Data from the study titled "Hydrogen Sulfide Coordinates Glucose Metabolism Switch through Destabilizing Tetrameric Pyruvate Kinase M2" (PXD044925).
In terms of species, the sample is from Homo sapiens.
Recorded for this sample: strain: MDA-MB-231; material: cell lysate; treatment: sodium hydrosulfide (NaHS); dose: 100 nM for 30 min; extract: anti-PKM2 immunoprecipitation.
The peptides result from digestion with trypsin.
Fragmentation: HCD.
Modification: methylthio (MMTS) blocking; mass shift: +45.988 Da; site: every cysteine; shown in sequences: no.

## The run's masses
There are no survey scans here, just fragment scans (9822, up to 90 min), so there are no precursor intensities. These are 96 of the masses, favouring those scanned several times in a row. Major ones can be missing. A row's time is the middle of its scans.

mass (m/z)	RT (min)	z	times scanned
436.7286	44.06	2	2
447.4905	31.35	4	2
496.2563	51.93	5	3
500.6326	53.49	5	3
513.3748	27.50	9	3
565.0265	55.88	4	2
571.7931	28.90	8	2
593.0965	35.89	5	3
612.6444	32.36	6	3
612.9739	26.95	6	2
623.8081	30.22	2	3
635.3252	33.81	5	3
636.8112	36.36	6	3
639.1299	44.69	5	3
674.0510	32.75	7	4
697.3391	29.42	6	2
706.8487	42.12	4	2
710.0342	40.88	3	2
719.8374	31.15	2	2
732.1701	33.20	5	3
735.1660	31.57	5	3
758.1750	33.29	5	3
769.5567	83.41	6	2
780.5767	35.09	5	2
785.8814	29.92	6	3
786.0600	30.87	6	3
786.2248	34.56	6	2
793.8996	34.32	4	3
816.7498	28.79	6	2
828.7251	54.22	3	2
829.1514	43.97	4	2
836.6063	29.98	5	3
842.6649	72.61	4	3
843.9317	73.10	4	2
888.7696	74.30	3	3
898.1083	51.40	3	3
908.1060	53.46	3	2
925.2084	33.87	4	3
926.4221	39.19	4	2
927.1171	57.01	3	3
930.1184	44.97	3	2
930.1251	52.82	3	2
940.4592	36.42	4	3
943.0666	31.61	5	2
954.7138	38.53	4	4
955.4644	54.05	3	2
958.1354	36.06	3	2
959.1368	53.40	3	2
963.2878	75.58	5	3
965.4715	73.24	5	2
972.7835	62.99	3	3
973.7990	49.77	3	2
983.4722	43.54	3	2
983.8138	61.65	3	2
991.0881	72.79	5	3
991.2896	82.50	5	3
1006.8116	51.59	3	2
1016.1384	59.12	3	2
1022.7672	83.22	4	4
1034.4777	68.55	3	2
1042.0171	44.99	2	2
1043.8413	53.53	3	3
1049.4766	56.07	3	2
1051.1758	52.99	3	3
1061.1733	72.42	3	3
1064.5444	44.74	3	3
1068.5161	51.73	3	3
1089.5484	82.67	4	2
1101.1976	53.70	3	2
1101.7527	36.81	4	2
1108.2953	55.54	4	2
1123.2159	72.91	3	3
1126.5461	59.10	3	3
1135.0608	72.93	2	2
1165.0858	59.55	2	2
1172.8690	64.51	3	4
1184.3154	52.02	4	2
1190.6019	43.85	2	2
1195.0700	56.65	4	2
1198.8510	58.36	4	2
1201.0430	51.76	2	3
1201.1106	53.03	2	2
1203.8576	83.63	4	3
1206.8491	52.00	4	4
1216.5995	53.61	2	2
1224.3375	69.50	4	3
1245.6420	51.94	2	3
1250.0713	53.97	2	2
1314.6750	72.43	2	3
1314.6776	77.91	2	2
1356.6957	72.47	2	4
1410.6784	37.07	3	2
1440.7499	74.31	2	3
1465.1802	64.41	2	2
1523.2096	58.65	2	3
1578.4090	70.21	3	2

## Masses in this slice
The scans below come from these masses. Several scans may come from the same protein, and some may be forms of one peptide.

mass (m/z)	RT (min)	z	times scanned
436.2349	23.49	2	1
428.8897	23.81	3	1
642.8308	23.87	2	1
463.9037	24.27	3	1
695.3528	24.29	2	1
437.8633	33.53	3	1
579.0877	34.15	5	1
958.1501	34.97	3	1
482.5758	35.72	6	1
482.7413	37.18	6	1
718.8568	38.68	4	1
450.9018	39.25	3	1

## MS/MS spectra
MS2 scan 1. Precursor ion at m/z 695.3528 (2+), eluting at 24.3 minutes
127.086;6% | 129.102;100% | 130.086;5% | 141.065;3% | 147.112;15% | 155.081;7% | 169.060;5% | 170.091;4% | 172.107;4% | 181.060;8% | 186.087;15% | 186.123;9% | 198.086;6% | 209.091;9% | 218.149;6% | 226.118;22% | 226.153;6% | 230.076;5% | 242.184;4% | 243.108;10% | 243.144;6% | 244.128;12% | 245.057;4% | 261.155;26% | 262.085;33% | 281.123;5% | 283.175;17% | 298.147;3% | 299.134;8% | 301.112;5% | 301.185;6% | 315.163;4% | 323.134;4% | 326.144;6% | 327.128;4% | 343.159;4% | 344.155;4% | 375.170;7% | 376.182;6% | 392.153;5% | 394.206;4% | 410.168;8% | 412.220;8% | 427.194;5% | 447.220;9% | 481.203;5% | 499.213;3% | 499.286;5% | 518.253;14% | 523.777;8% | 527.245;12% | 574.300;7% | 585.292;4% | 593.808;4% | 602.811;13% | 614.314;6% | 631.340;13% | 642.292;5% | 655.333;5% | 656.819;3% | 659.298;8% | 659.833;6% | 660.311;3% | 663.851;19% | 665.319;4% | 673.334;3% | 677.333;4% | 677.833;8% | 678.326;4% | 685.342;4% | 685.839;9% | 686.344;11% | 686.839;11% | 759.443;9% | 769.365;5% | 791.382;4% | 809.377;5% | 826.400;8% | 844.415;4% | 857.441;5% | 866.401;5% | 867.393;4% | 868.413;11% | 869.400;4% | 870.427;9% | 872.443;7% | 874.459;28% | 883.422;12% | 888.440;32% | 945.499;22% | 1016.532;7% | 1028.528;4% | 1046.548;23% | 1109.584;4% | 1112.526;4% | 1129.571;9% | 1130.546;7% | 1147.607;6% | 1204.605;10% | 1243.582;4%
Fragment ions:
* 147.112 = y1 +K
* 261.155 = y2 +N
* 376.182 = y3 +D
* 447.220 = y4 +A
* 518.253 = y5 +A
* 631.340 = y6 +I
* 759.443 = y7 +K
* 874.459 = y8 +D
* 945.499 = y9 +A
* 1046.548 = y10 +T
* 523.777 = y10^2
* 574.300 = y11^2 +T
* 1204.605 = y12 +G
* 602.811 = y12^2
* 659.833 = y13^2 +N
* 186.087 = b2 +AN
* 243.108 = b3 +G
* 344.155 = b4 +T
* 872.443 = b9
* 1243.582 = b13
* 129.102 = y1-18
* 130.086 = y1-17
* 243.144 = y2-18
* 244.128 = y2-17
* 614.314 = y6-17
* 857.441 = y8-17
* 1028.528 = y10-18
* 1129.571 = y11-18
* 593.808 = y12-18^2
* 169.060 = b2-17
* 326.144 = b4-18
* 327.128 = b4-17
* 427.194 = b5-18
* 499.213 = b6-17
* 1112.526 = b12-17
* 686.344 = precursor-18^2
* 686.839 = precursor-17^2
* 301.112 = int. ADN
* 315.163 = int. ADK
Possible identities: {"ANGTTADKIAADNK": "99%"}

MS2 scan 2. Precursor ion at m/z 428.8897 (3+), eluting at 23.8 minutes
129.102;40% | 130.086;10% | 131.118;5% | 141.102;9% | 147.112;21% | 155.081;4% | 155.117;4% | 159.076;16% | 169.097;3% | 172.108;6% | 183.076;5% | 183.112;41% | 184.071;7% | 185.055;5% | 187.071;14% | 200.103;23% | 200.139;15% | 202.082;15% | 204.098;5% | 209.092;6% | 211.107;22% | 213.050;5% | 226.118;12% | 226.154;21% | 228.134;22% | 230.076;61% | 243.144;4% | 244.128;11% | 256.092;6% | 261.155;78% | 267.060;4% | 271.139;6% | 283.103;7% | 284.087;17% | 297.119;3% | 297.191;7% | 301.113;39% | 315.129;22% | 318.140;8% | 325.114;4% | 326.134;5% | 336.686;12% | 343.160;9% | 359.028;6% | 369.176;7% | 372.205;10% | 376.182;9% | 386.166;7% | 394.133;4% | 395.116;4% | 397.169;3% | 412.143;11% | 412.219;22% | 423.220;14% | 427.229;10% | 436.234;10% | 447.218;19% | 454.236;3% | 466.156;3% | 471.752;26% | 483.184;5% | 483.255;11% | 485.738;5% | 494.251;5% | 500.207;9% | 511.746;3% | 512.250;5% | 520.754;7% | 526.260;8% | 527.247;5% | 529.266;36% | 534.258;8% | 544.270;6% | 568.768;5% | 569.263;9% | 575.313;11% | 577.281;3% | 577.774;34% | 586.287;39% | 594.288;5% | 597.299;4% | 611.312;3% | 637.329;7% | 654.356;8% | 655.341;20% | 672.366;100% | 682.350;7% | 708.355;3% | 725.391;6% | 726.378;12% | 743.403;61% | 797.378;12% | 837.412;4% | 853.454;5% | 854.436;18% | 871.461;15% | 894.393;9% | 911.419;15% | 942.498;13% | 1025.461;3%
Fragment ions:
* 147.112 = y1 +K
* 261.155 = y2 +N
* 376.182 = y3 +D
* 447.218 = y4 +A
* 575.313 = y5 +K
* 672.366 = y6 +P
* 336.686 = y6^2
* 743.403 = y7 +A
* 372.205 = y7^2
* 871.461 = y8 +Q
* 436.234 = y8^2
* 942.498 = y9 +A
* 471.752 = y9^2
* 529.266 = y10^2 +D
* 586.287 = y11^2 +N
* 228.134 = b2 +LN
* 343.160 = b3 +D
* 129.102 = y1-18
* 130.086 = y1-17
* 243.144 = y2-18
* 244.128 = y2-17
* 654.356 = y6-18
* 655.341 = y6-17
* 725.391 = y7-18
* 726.378 = y7-17
* 853.454 = y8-18
* 854.436 = y8-17
* 427.229 = y8-18^2
* 520.754 = y10-17^2
* 577.281 = y11-18^2
* 577.774 = y11-17^2
* 211.107 = b2-17
* 326.134 = b3-17
* 397.169 = b4-17
* 200.139 = a2
* 141.102 = int. AP-28
* 159.076 = int. DA-28
* 169.097 = int. AP
* 172.108 = int. AQ-28
* 187.071 = int. DA
* 200.103 = int. AQ
* 202.082 = int. ND-28
* 226.154 = int. PK
* 230.076 = int. ND
* 271.139 = int. AQA
* 297.191 = int. APK
* 301.113 = int. NDA
* 315.129 = int. DAQ
* 386.166 = int. DAQA
* 412.219 = int. PKAD
* 526.260 = int. PKADN
Possible identities: {"LNDAQAPKADNK": "99%"}

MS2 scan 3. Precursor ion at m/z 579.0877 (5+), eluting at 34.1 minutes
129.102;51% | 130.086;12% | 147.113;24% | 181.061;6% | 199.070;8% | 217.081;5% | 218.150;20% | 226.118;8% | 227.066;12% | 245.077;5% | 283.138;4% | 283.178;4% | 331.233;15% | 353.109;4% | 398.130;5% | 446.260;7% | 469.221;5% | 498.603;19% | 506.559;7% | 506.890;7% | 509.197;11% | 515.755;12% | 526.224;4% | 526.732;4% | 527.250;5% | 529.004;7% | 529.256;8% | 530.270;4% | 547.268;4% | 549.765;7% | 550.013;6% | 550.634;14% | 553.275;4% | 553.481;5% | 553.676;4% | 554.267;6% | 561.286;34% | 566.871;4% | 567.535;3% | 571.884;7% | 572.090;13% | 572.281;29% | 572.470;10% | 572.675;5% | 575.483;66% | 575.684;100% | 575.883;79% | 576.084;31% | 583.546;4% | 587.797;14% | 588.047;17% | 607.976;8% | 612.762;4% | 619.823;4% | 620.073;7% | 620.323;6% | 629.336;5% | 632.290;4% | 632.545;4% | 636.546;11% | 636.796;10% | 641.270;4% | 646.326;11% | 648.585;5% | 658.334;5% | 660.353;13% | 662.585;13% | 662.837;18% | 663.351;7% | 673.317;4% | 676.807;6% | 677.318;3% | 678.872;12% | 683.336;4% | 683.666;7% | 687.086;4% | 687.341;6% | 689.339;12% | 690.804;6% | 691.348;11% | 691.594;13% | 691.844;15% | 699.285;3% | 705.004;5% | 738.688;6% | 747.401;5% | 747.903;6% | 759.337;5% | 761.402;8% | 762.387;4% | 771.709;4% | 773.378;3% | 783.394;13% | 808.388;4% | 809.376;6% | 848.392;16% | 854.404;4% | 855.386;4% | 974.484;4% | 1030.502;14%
Fragment ions:
* 147.113 = y1 +K
* 218.150 = y2 +A
* 331.233 = y3 +I
* 446.260 = y4 +D
* 561.286 = y5 +N(+0.98)
* 660.353 = y6 +V
* 761.402 = y7 +T
* 1030.502 = y10 +PGD
* 515.755 = y10^2
* 629.336 = y12^2 +VK
* 678.872 = y13^2 +V
* 747.401 = y14^2 +H
* 498.603 = y14^3
* 550.634 = y16^3 +GV
* 607.976 = y18^3 +GN(+0.98)
* 646.326 = y19^3 +D
* 689.339 = y20^3 +E
* 783.394 = y23^3 +PGK
* 530.270 = y26^5 +GNK
* 553.275 = y27^5 +D
* 245.077 = b2 +ED
* 129.102 = y1-18
* 130.086 = y1-17
* 227.066 = b2-18
* 398.130 = b4-18
* 526.224 = b5-18
* 808.388 = b8-18
* 809.376 = b8-17
* 469.221 = b9-18^2
* 526.732 = b10-18^2
* 612.762 = b12-18^2
* 641.270 = b13-18^2
* 690.804 = b14-18^2
* 759.337 = b15-18^2
* 217.081 = a2
* 575.483 = precursor-18^5
* 575.684 = precursor-17^5
* 283.178 = int. KPG
* 553.481 = y27^5+i
* 553.676 = y27^5+2i
* 575.883 = precursor-17^5+i
* 576.084 = precursor-17^5+2i
* 747.903 = y14^2+i
Possible identities: {"EDGNKPGKEDGN(+0.98)GVHVVKPGDTVN(+0.98)DIAK": "80%", "EDGNKPGKEDGNGVHVVKPGDTVN(+0.98)DIAK with an M+1 precursor": "15%"}

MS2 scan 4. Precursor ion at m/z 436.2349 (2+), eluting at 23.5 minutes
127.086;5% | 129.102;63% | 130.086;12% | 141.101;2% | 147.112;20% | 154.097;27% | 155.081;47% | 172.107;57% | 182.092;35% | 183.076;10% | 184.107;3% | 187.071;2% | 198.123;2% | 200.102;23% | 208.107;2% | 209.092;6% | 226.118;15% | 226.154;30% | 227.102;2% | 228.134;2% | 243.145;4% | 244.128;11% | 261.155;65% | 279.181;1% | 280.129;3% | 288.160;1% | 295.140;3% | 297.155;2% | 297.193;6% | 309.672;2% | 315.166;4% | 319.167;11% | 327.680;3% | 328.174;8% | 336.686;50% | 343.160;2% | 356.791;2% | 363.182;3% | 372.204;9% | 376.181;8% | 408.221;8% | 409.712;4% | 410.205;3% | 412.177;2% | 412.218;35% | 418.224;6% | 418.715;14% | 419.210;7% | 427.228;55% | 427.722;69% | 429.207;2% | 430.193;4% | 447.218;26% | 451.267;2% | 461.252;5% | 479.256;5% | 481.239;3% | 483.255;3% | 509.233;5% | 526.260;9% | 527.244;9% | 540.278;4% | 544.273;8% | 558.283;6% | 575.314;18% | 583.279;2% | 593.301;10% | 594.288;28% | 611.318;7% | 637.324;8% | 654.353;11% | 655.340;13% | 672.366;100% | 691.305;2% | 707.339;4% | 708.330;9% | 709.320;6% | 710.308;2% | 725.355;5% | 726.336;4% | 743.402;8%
Against scan 2, this peptide measures about 413.19 Da lighter. Shared peaks include scan 2's y2, y3, y4, y5, y6, y6^2, y7 and y7^2.
Fragment ions:
* 147.112 = y1 +K
* 261.155 = y2 +N
* 376.181 = y3 +D
* 447.218 = y4 +A
* 575.314 = y5 +K
* 288.160 = y5^2
* 672.366 = y6 +P
* 336.686 = y6^2
* 743.402 = y7 +A
* 372.204 = y7^2
* 200.102 = b2 +QA
* 297.155 = b3 +P
* 611.318 = b6 +KAD
* 725.355 = b7 +N
* 363.182 = b7^2
* 129.102 = y1-18
* 130.086 = y1-17
* 243.145 = y2-18
* 244.128 = y2-17
* 429.207 = y4-18
* 430.193 = y4-17
* 558.283 = y5-17
* 654.353 = y6-18
* 655.340 = y6-17
* 327.680 = y6-18^2
* 328.174 = y6-17^2
* 182.092 = b2-18
* 183.076 = b2-17
* 280.129 = b3-17
* 408.221 = b4-17
* 479.256 = b5-17
* 593.301 = b6-18
* 594.288 = b6-17
* 707.339 = b7-18
* 708.330 = b7-17
* 172.107 = a2
* 427.228 = precursor-18^2
* 427.722 = precursor-17^2
* 187.071 = int. AD
* 226.154 = int. PK
* 297.193 = int. APK
* 315.166 = int. KAD
* 412.218 = int. PKAD
* 526.260 = int. PKADN
Possible identities: {"QAPKADNK": "99%"}

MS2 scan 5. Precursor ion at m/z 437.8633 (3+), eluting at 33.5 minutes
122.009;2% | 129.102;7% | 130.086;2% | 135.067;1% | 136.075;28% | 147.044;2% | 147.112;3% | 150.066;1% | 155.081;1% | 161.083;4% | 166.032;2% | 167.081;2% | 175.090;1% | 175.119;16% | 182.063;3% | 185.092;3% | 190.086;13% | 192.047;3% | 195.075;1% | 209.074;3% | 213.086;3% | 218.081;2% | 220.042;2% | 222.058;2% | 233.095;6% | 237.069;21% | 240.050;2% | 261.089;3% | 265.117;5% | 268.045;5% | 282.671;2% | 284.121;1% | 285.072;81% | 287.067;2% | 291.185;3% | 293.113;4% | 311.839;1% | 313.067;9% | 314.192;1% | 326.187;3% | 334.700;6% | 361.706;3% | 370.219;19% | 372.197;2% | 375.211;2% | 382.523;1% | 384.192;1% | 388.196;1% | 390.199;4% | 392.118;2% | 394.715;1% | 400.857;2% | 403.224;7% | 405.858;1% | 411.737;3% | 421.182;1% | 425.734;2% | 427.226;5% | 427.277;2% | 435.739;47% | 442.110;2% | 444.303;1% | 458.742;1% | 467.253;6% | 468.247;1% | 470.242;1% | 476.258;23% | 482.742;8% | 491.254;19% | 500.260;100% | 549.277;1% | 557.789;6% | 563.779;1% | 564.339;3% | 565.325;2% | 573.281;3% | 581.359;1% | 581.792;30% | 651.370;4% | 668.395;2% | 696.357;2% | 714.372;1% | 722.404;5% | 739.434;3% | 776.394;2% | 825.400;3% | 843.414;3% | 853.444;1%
Fragment ions:
* 175.119 = y1 +R
* 444.303 = y3 +LR
* 581.359 = y4 +H
* 291.185 = y4^2
* 668.395 = y5 +S
* 334.700 = y5^2
* 739.434 = y6 +A
* 370.219 = y6^2
* 435.739 = y7^2 +M
* 500.260 = y8^2 +E
* 581.792 = y9^2 +Y
* 388.196 = y9^3
* 313.067 = b2 +CY
* 442.110 = b3 +E
* 314.192 = y2-17
* 427.277 = y3-17
* 564.339 = y4-17
* 282.671 = y4-17^2
* 651.370 = y5-17
* 326.187 = y5-17^2
* 722.404 = y6-17
* 361.706 = y6-17^2
* 853.444 = y7-17
* 427.226 = y7-17^2
* 491.254 = y8-18^2
* 573.281 = y9-17^2
* 122.009 = a1
* 285.072 = a2
* 233.095 = int. EM-28
* 261.089 = int. EM
* 265.117 = int. YE-28
* 293.113 = int. YE
* 136.075 = immonium Y
Possible identities: {"CYEMASHLRR": "99%"}
Source protein: Profilin-1 (PFN1, P07737)

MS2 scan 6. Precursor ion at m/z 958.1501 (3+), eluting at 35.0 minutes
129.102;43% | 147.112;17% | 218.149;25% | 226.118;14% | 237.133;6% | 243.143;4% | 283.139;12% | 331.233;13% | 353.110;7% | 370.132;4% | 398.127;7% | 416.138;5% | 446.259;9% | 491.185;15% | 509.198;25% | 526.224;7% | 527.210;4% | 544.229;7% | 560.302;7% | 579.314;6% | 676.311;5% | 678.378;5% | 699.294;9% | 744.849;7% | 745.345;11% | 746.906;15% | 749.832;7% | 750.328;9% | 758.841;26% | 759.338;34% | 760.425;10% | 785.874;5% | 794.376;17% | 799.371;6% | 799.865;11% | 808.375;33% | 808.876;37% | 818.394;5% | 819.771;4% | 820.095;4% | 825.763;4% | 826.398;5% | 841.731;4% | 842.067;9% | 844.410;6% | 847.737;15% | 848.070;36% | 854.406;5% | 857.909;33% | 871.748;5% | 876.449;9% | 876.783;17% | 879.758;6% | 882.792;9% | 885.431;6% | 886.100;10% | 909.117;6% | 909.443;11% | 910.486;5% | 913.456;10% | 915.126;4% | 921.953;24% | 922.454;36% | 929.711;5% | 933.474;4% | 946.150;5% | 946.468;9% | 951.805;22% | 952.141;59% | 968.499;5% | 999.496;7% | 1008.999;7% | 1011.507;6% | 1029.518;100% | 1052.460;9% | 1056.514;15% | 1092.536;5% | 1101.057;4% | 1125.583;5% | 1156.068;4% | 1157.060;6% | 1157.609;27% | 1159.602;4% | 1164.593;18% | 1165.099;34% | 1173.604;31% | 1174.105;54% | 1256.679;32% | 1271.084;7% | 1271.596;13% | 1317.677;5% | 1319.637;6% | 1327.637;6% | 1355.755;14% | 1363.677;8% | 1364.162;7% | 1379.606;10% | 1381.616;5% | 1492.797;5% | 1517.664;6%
Fragment ions:
* 147.112 = y1 +K
* 218.149 = y2 +A
* 331.233 = y3 +I
* 446.259 = y4 +D
* 560.302 = y5 +N
* 760.425 = y7 +TV
* 1029.518 = y10 +PGD
* 1157.609 = y11 +K
* 579.314 = y11^2
* 1256.679 = y12 +V
* 1355.755 = y13 +V
* 678.378 = y13^2
* 1492.797 = y14 +H
* 746.906 = y14^2
* 1165.099 = y23^2
* 876.783 = y26^3 +GNK
* 915.126 = y27^3 +D
* 416.138 = b4
* 544.229 = b5 +K
* 826.398 = b8 +PGK
* 1517.664 = b15
* 759.338 = b15^2
* 808.876 = b16^2 +V
* 922.454 = b18^2 +VK
* 999.496 = b20^2 +PG
* 1157.060 = b23^2 +DTV
* 1271.596 = b25^2 +ND
* 1363.677 = b27^2 +IA
* 129.102 = y1-18
* 1011.507 = y10-18
* 1156.068 = y23-18^2
* 398.127 = b4-18
* 526.224 = b5-18
* 527.210 = b5-17
* 1052.460 = b10-18
* 750.328 = b15-18^2
* 799.865 = b16-18^2
* 913.456 = b18-18^2
* 1319.637 = b26-17^2
* 952.141 = precursor-18^3
* 237.133 = int. VH
* 243.143 = int. NK
Possible identities: {"EDGNKPGKEDGN(-17.03)GVHVVKPGDTVNDIAK": "35%"}

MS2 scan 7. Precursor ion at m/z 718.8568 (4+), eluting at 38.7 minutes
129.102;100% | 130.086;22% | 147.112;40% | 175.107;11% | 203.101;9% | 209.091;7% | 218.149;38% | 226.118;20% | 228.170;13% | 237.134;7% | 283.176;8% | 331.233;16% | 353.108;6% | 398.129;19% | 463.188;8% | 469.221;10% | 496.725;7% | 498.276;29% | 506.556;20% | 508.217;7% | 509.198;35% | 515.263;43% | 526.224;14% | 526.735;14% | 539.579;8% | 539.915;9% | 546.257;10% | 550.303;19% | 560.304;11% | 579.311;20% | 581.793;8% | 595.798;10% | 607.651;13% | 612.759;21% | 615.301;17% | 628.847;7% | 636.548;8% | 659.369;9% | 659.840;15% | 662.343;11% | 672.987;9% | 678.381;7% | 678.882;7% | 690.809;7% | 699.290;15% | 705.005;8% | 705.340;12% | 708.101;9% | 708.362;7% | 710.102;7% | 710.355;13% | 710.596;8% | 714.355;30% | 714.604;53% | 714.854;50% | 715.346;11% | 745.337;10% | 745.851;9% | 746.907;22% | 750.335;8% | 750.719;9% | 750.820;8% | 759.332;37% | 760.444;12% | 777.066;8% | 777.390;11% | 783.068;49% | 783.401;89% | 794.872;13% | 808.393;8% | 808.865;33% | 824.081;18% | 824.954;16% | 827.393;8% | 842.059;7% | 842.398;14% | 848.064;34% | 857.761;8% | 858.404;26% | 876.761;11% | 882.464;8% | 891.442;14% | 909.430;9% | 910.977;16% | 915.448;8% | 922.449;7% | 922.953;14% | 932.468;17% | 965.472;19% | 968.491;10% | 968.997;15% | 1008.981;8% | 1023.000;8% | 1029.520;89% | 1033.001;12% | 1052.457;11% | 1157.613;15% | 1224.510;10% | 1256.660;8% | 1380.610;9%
Fragment ions:
* 147.112 = y1 +K
* 218.149 = y2 +A
* 331.233 = y3 +I
* 560.304 = y5 +ND
* 659.369 = y6 +V
* 932.468 = y9 +GDT
* 1029.520 = y10 +P
* 515.263 = y10^2
* 1157.613 = y11 +K
* 579.311 = y11^2
* 628.847 = y12^2 +V
* 678.381 = y13^2 +V
* 746.907 = y14^2 +H
* 498.276 = y14^3
* 824.954 = y16^2 +GV
* 550.303 = y16^3
* 777.066 = y23^3
* 1224.510 = b12
* 612.759 = b12^2
* 1380.610 = b14 +GV
* 690.809 = b14^2
* 759.332 = b15^2 +H
* 506.556 = b15^3
* 808.865 = b16^2 +V
* 539.579 = b16^3
* 858.404 = b17^2 +V
* 922.449 = b18^2 +K
* 615.301 = b18^3
* 705.005 = b21^3 +PGD
* 848.064 = b25^3
* 909.430 = b27^3 +IA
* 129.102 = y1-18
* 130.086 = y1-17
* 915.448 = y9-17
* 398.129 = b4-18
* 526.224 = b5-18
* 808.393 = b8-18
* 469.221 = b9-18^2
* 1052.457 = b10-18
* 526.735 = b10-18^2
* 750.335 = b15-18^2
* 750.820 = b15-17^2
* 714.355 = precursor-18^4
* 714.604 = precursor-17^4
* 228.170 = int. VK
* 237.134 = int. VH
* 283.176 = int. KPG
* 539.915 = b16^3+i
* 678.882 = y13^2+i
* 705.340 = b21^3+i
* 714.854 = precursor-17^4+i
* 922.953 = b18^2+i
Possible identities: {"EDGNKPGKEDGN(-17.03)GVHVVKPGDTVNDIAK": "70%"}

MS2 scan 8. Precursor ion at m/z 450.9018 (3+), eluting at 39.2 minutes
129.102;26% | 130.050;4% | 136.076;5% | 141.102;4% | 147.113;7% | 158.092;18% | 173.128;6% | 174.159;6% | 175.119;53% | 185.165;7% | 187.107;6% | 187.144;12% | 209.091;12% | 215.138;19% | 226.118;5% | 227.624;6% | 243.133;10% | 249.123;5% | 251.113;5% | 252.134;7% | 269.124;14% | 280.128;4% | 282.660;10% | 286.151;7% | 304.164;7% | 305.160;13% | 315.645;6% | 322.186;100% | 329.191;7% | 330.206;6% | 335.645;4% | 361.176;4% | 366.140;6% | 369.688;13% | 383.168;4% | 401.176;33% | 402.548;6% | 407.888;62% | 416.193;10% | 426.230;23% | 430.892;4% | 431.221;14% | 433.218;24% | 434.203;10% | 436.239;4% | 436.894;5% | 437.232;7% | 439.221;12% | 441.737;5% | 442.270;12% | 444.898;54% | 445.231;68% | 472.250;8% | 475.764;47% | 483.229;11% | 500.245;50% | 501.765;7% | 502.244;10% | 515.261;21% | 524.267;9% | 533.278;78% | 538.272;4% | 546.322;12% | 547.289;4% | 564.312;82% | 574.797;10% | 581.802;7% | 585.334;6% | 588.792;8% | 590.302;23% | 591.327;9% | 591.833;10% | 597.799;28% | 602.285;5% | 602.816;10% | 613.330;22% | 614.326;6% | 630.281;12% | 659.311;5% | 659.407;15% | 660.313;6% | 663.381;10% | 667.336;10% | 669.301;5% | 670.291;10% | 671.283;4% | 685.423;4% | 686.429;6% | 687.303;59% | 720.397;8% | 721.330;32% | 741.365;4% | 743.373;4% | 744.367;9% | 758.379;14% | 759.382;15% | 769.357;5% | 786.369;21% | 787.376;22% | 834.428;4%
Fragment ions:
* 175.119 = y1 +R
* 322.186 = y2 +F
* 226.118 = y3^2 +E
* 369.688 = y5^2 +MR
* 426.230 = y6^2 +I
* 475.764 = y7^2 +V
* 533.278 = y8^2 +D
* 407.888 = y9^3 +R
* 286.151 = b2 +ER
* 401.176 = b3 +D
* 500.245 = b4 +V
* 613.330 = b5 +I
* 744.367 = b6 +M
* 515.261 = b8^2 +RE
* 588.792 = b9^2 +F
* 158.092 = y1-17
* 305.160 = y2-17
* 433.218 = y3-18
* 434.203 = y3-17
* 590.302 = y4-17
* 361.176 = y5-17^2
* 834.428 = y6-17
* 524.267 = y8-18^2
* 602.816 = y9-17^2
* 269.124 = b2-17
* 383.168 = b3-18
* 441.737 = b7-18^2
* 472.250 = a4
* 585.334 = a5
* 444.898 = precursor-18^3
* 445.231 = precursor-17^3
Possible identities: {"ERDVIMREFR": "99%"}
Source protein: Eukaryotic initiation factor 4A-I (EIF4A1, P60842) (or a close relative)
Probably mixed in: ERTNEGVIEFR (3+, m/z 450.56): y4 564.312, b5 630.281, y5 663.381, b6 687.303, y6 720.397, b7 786.369

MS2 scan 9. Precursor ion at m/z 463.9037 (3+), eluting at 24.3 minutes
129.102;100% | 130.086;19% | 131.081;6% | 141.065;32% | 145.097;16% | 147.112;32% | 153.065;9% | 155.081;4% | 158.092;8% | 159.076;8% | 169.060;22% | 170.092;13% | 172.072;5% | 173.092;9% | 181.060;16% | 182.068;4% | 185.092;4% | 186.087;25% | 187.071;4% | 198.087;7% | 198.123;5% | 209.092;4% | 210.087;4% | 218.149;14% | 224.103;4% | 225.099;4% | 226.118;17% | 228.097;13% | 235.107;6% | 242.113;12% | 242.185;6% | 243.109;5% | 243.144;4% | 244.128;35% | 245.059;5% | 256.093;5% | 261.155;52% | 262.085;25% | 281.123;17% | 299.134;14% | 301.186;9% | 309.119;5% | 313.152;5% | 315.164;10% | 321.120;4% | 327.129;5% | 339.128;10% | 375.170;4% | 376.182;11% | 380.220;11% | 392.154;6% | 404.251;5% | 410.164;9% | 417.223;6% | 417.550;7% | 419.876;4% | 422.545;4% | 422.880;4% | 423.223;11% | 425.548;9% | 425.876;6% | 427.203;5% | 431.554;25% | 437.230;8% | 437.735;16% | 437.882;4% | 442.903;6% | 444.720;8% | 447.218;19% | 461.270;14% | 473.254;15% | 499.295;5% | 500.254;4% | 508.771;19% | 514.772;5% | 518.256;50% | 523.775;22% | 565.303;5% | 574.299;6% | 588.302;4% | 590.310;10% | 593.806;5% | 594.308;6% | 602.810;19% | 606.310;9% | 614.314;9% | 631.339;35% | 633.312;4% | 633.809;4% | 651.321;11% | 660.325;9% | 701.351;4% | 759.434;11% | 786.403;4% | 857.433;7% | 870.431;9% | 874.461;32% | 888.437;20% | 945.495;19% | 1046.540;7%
Same neutral mass as scan 1, in a different charge state and at about the same time. Recurring here: scan 1's y6, y7, y8, y9, y10, y10^2, y11^2 and y12^2.
Fragment ions:
* 147.112 = y1 +K
* 261.155 = y2 +N
* 131.081 = y2^2
* 376.182 = y3 +D
* 447.218 = y4 +A
* 518.256 = y5 +A
* 631.339 = y6 +I
* 759.434 = y7 +K
* 380.220 = y7^2
* 874.461 = y8 +D
* 437.735 = y8^2
* 945.495 = y9 +A
* 473.254 = y9^2
* 1046.540 = y10 +T
* 523.775 = y10^2
* 574.299 = y11^2 +T
* 602.810 = y12^2 +G
* 186.087 = b2 +AN
* 243.109 = b3 +G
* 129.102 = y1-18
* 130.086 = y1-17
* 243.144 = y2-18
* 244.128 = y2-17
* 614.314 = y6-17
* 857.433 = y8-17
* 514.772 = y10-18^2
* 593.806 = y12-18^2
* 651.321 = y13-17^2
* 169.060 = b2-17
* 225.099 = b3-18
* 327.129 = b4-17
* 158.092 = a2
* 141.065 = int. GT-18
* 145.097 = int. TA-28
* 155.081 = int. TA-18
* 159.076 = int. GT
* 172.072 = int. NG
* 173.092 = int. TA
* 187.071 = int. AD
* 242.185 = int. KI
* 315.164 = int. ADK
* 594.308 = y12-18^2+i
Possible identities: {"ANGTTADKIAADNK": "99%"}

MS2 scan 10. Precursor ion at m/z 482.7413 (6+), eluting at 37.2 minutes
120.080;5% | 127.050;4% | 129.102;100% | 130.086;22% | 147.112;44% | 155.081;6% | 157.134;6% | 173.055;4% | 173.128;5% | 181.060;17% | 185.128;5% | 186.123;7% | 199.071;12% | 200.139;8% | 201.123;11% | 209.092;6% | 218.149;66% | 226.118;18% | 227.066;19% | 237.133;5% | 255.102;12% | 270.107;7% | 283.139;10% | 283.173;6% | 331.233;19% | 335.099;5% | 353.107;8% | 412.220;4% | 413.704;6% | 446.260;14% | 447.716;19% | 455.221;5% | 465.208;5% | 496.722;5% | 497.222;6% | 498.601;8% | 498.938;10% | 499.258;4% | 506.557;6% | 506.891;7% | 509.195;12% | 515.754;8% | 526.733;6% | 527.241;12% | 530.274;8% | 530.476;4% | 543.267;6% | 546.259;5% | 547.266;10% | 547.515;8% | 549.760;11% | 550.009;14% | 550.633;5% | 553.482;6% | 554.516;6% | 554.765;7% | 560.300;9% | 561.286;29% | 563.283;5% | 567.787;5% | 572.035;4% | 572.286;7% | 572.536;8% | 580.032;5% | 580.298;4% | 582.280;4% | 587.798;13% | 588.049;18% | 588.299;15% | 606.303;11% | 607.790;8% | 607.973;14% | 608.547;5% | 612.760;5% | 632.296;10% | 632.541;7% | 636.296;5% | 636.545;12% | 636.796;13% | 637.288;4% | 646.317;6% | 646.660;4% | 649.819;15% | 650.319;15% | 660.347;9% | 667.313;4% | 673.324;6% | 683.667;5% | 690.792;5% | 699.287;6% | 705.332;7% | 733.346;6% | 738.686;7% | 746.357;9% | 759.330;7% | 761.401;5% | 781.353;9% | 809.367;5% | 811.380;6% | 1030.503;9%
Fragment ions:
* 147.112 = y1 +K
* 218.149 = y2 +A
* 331.233 = y3 +I
* 446.260 = y4 +D
* 561.286 = y5 +N(+0.98)
* 660.347 = y6 +V
* 761.401 = y7 +T
* 1030.503 = y10 +PGD
* 515.754 = y10^2
* 498.601 = y14^3
* 550.633 = y16^3 +GV
* 646.317 = y19^3 +DGN(+0.98)
* 413.704 = b8^2
* 129.102 = y1-18
* 130.086 = y1-17
* 200.139 = y2-18
* 201.123 = y2-17
* 227.066 = b2-18
* 526.733 = b10-18^2
* 612.760 = b12-18^2
* 759.330 = b15-18^2
* 270.107 = int. PGD
* 283.173 = int. KPG
* 412.220 = int. PGKE
* 527.241 = int. PGKED
* 498.938 = y14^3+i
Possible identities: {"EDGNKPGKEDGN(+0.98)GVHVVKPGDTVN(+0.98)DIAK": "40%", "EDGN(+0.98)KPGKEDGNGVHVVKPGDTVN(+0.98)DIAK": "25%", "EDGNKPGKEDGNGVHVVKPGDTVN(+0.98)DIAK with an M+1 precursor": "10%"}

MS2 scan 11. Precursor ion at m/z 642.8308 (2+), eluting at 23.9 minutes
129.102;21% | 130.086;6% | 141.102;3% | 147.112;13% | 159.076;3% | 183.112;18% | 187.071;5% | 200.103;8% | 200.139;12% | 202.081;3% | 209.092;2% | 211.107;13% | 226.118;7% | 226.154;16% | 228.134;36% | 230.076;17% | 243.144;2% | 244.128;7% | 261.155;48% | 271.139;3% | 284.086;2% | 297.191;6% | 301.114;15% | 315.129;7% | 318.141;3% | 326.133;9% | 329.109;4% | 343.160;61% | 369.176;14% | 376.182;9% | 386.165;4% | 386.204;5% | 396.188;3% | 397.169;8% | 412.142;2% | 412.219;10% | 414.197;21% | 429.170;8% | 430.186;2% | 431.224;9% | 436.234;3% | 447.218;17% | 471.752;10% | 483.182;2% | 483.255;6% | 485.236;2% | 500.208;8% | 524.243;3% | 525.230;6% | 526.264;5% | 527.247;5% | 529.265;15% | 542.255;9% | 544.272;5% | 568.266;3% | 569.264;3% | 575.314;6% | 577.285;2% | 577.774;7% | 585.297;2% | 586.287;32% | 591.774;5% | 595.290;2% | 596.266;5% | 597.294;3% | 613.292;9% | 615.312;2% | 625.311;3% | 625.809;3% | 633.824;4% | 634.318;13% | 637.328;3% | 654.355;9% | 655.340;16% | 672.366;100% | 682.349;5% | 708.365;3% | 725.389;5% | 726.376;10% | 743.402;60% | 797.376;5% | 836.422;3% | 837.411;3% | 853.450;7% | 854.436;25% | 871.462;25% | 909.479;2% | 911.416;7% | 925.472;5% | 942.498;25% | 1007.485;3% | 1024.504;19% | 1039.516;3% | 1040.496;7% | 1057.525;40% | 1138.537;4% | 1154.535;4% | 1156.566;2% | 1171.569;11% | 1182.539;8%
Same neutral mass as scan 2, at another charge and at about the same time. The peaks in common include that scan's y6, y7, y8, y8^2, y9, y9^2, y10^2 and y11^2.
Fragment ions:
* 147.112 = y1 +K
* 261.155 = y2 +N
* 376.182 = y3 +D
* 447.218 = y4 +A
* 575.314 = y5 +K
* 672.366 = y6 +P
* 743.402 = y7 +A
* 871.462 = y8 +Q
* 436.234 = y8^2
* 942.498 = y9 +A
* 471.752 = y9^2
* 1057.525 = y10 +D
* 529.265 = y10^2
* 1171.569 = y11 +N
* 586.287 = y11^2
* 228.134 = b2 +LN
* 343.160 = b3 +D
* 414.197 = b4 +A
* 542.255 = b5 +Q
* 613.292 = b6 +A
* 909.479 = b9 +PKA
* 1024.504 = b10 +D
* 1138.537 = b11 +N
* 129.102 = y1-18
* 130.086 = y1-17
* 243.144 = y2-18
* 244.128 = y2-17
* 654.355 = y6-18
* 655.340 = y6-17
* 725.389 = y7-18
* 726.376 = y7-17
* 853.450 = y8-18
* 854.436 = y8-17
* 925.472 = y9-17
* 1039.516 = y10-18
* 1040.496 = y10-17
* 1154.535 = y11-17
* 577.285 = y11-18^2
* 577.774 = y11-17^2
* 211.107 = b2-17
* 326.133 = b3-17
* 396.188 = b4-18
* 397.169 = b4-17
* 524.243 = b5-18
* 525.230 = b5-17
* 596.266 = b6-17
* 1007.485 = b10-17
* 200.139 = a2
* 386.204 = a4
* 585.297 = a6
* 633.824 = precursor-18^2
* 634.318 = precursor-17^2
* 159.076 = int. DA-28
* 187.071 = int. DA
* 200.103 = int. AQ
* 202.081 = int. ND-28
* 226.154 = int. PK
* 230.076 = int. ND
* 271.139 = int. AQA
* 297.191 = int. APK
* 301.114 = int. NDA
* 315.129 = int. DAQ
* 386.165 = int. DAQA
* 412.219 = int. PKAD
* 429.170 = int. NDAQ
* 526.264 = int. PKADN
Possible identities: {"LNDAQAPKADNK": "99%"}

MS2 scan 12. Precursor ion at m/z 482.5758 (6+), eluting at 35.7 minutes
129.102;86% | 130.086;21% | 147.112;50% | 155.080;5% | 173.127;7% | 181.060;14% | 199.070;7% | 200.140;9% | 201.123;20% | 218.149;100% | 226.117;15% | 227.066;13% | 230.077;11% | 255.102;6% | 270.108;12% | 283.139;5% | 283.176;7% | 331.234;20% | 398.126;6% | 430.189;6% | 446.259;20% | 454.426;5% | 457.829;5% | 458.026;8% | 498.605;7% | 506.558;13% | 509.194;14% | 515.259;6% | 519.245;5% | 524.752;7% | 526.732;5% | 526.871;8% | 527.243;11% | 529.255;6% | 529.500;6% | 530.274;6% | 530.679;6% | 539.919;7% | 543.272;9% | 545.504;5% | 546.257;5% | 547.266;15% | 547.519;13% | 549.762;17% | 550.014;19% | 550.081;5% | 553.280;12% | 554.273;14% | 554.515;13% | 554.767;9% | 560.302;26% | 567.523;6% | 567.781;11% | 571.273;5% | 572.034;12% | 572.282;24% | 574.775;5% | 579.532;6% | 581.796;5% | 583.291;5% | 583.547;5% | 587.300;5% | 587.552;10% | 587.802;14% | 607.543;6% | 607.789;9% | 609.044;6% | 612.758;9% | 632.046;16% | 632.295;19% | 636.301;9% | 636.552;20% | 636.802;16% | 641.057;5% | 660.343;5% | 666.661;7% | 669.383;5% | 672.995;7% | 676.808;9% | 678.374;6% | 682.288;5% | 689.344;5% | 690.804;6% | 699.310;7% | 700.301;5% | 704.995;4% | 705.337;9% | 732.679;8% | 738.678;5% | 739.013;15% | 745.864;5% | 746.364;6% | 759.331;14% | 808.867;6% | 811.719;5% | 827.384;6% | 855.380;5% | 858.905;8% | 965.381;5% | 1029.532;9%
Fragment ions:
* 147.112 = y1 +K
* 218.149 = y2 +A
* 331.234 = y3 +I
* 446.259 = y4 +D
* 560.302 = y5 +N
* 515.259 = y10^2
* 678.374 = y13^2 +VVK
* 129.102 = y1-18
* 130.086 = y1-17
* 200.140 = y2-18
* 201.123 = y2-17
* 543.272 = y5-17
* 227.066 = b2-18
* 398.126 = b4-18
* 526.732 = b10-18^2
* 612.758 = b12-18^2
* 690.804 = b14-18^2
* 759.331 = b15-18^2
* 808.867 = b16-18^2
* 230.077 = int. GN(+0.98)G
* 270.108 = int. PGD
* 283.176 = int. KPG
* 430.189 = int. GKED
* 527.243 = int. PGKED
Possible identities: {"EDGNKPGKEDGN(+0.98)GVHVVKPGDTVNDIAK": "65%", "EDGN(+0.98)KPGKEDGNGVHVVKPGDTVNDIAK": "15%", "EDGNKPGKEDGNGVHVVKPGDTVNDIAK with an M+1 precursor": "5%"}
The extra dalton could be deamidation or an isotope peak.

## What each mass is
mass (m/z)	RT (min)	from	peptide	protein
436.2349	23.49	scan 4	QAPKADNK	-
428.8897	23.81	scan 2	LNDAQAPKADNK	-
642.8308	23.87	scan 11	LNDAQAPKADNK	-
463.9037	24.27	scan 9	ANGTTADKIAADNK	-
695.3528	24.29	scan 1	ANGTTADKIAADNK	-
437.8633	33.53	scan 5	CYEMASHLRR	PFN1
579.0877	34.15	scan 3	EDGNKPGKEDGN(+0.98)GVHVVKPGDTVN(+0.98)DIAK (modification uncertain)	-
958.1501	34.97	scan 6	EDGNKPGKEDGN(-17.03)GVHVVKPGDTVNDIAK (only a guess)	-
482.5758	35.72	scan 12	EDGNKPGKEDGN(+0.98)GVHVVKPGDTVNDIAK (uncertain)	-
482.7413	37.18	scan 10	EDGNKPGKEDGN(+0.98)GVHVVKPGDTVN(+0.98)DIAK (only a guess)	-
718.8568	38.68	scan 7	EDGNKPGKEDGN(-17.03)GVHVVKPGDTVNDIAK (uncertain)	-
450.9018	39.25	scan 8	ERDVIMREFR	EIF4A1 (or a close relative)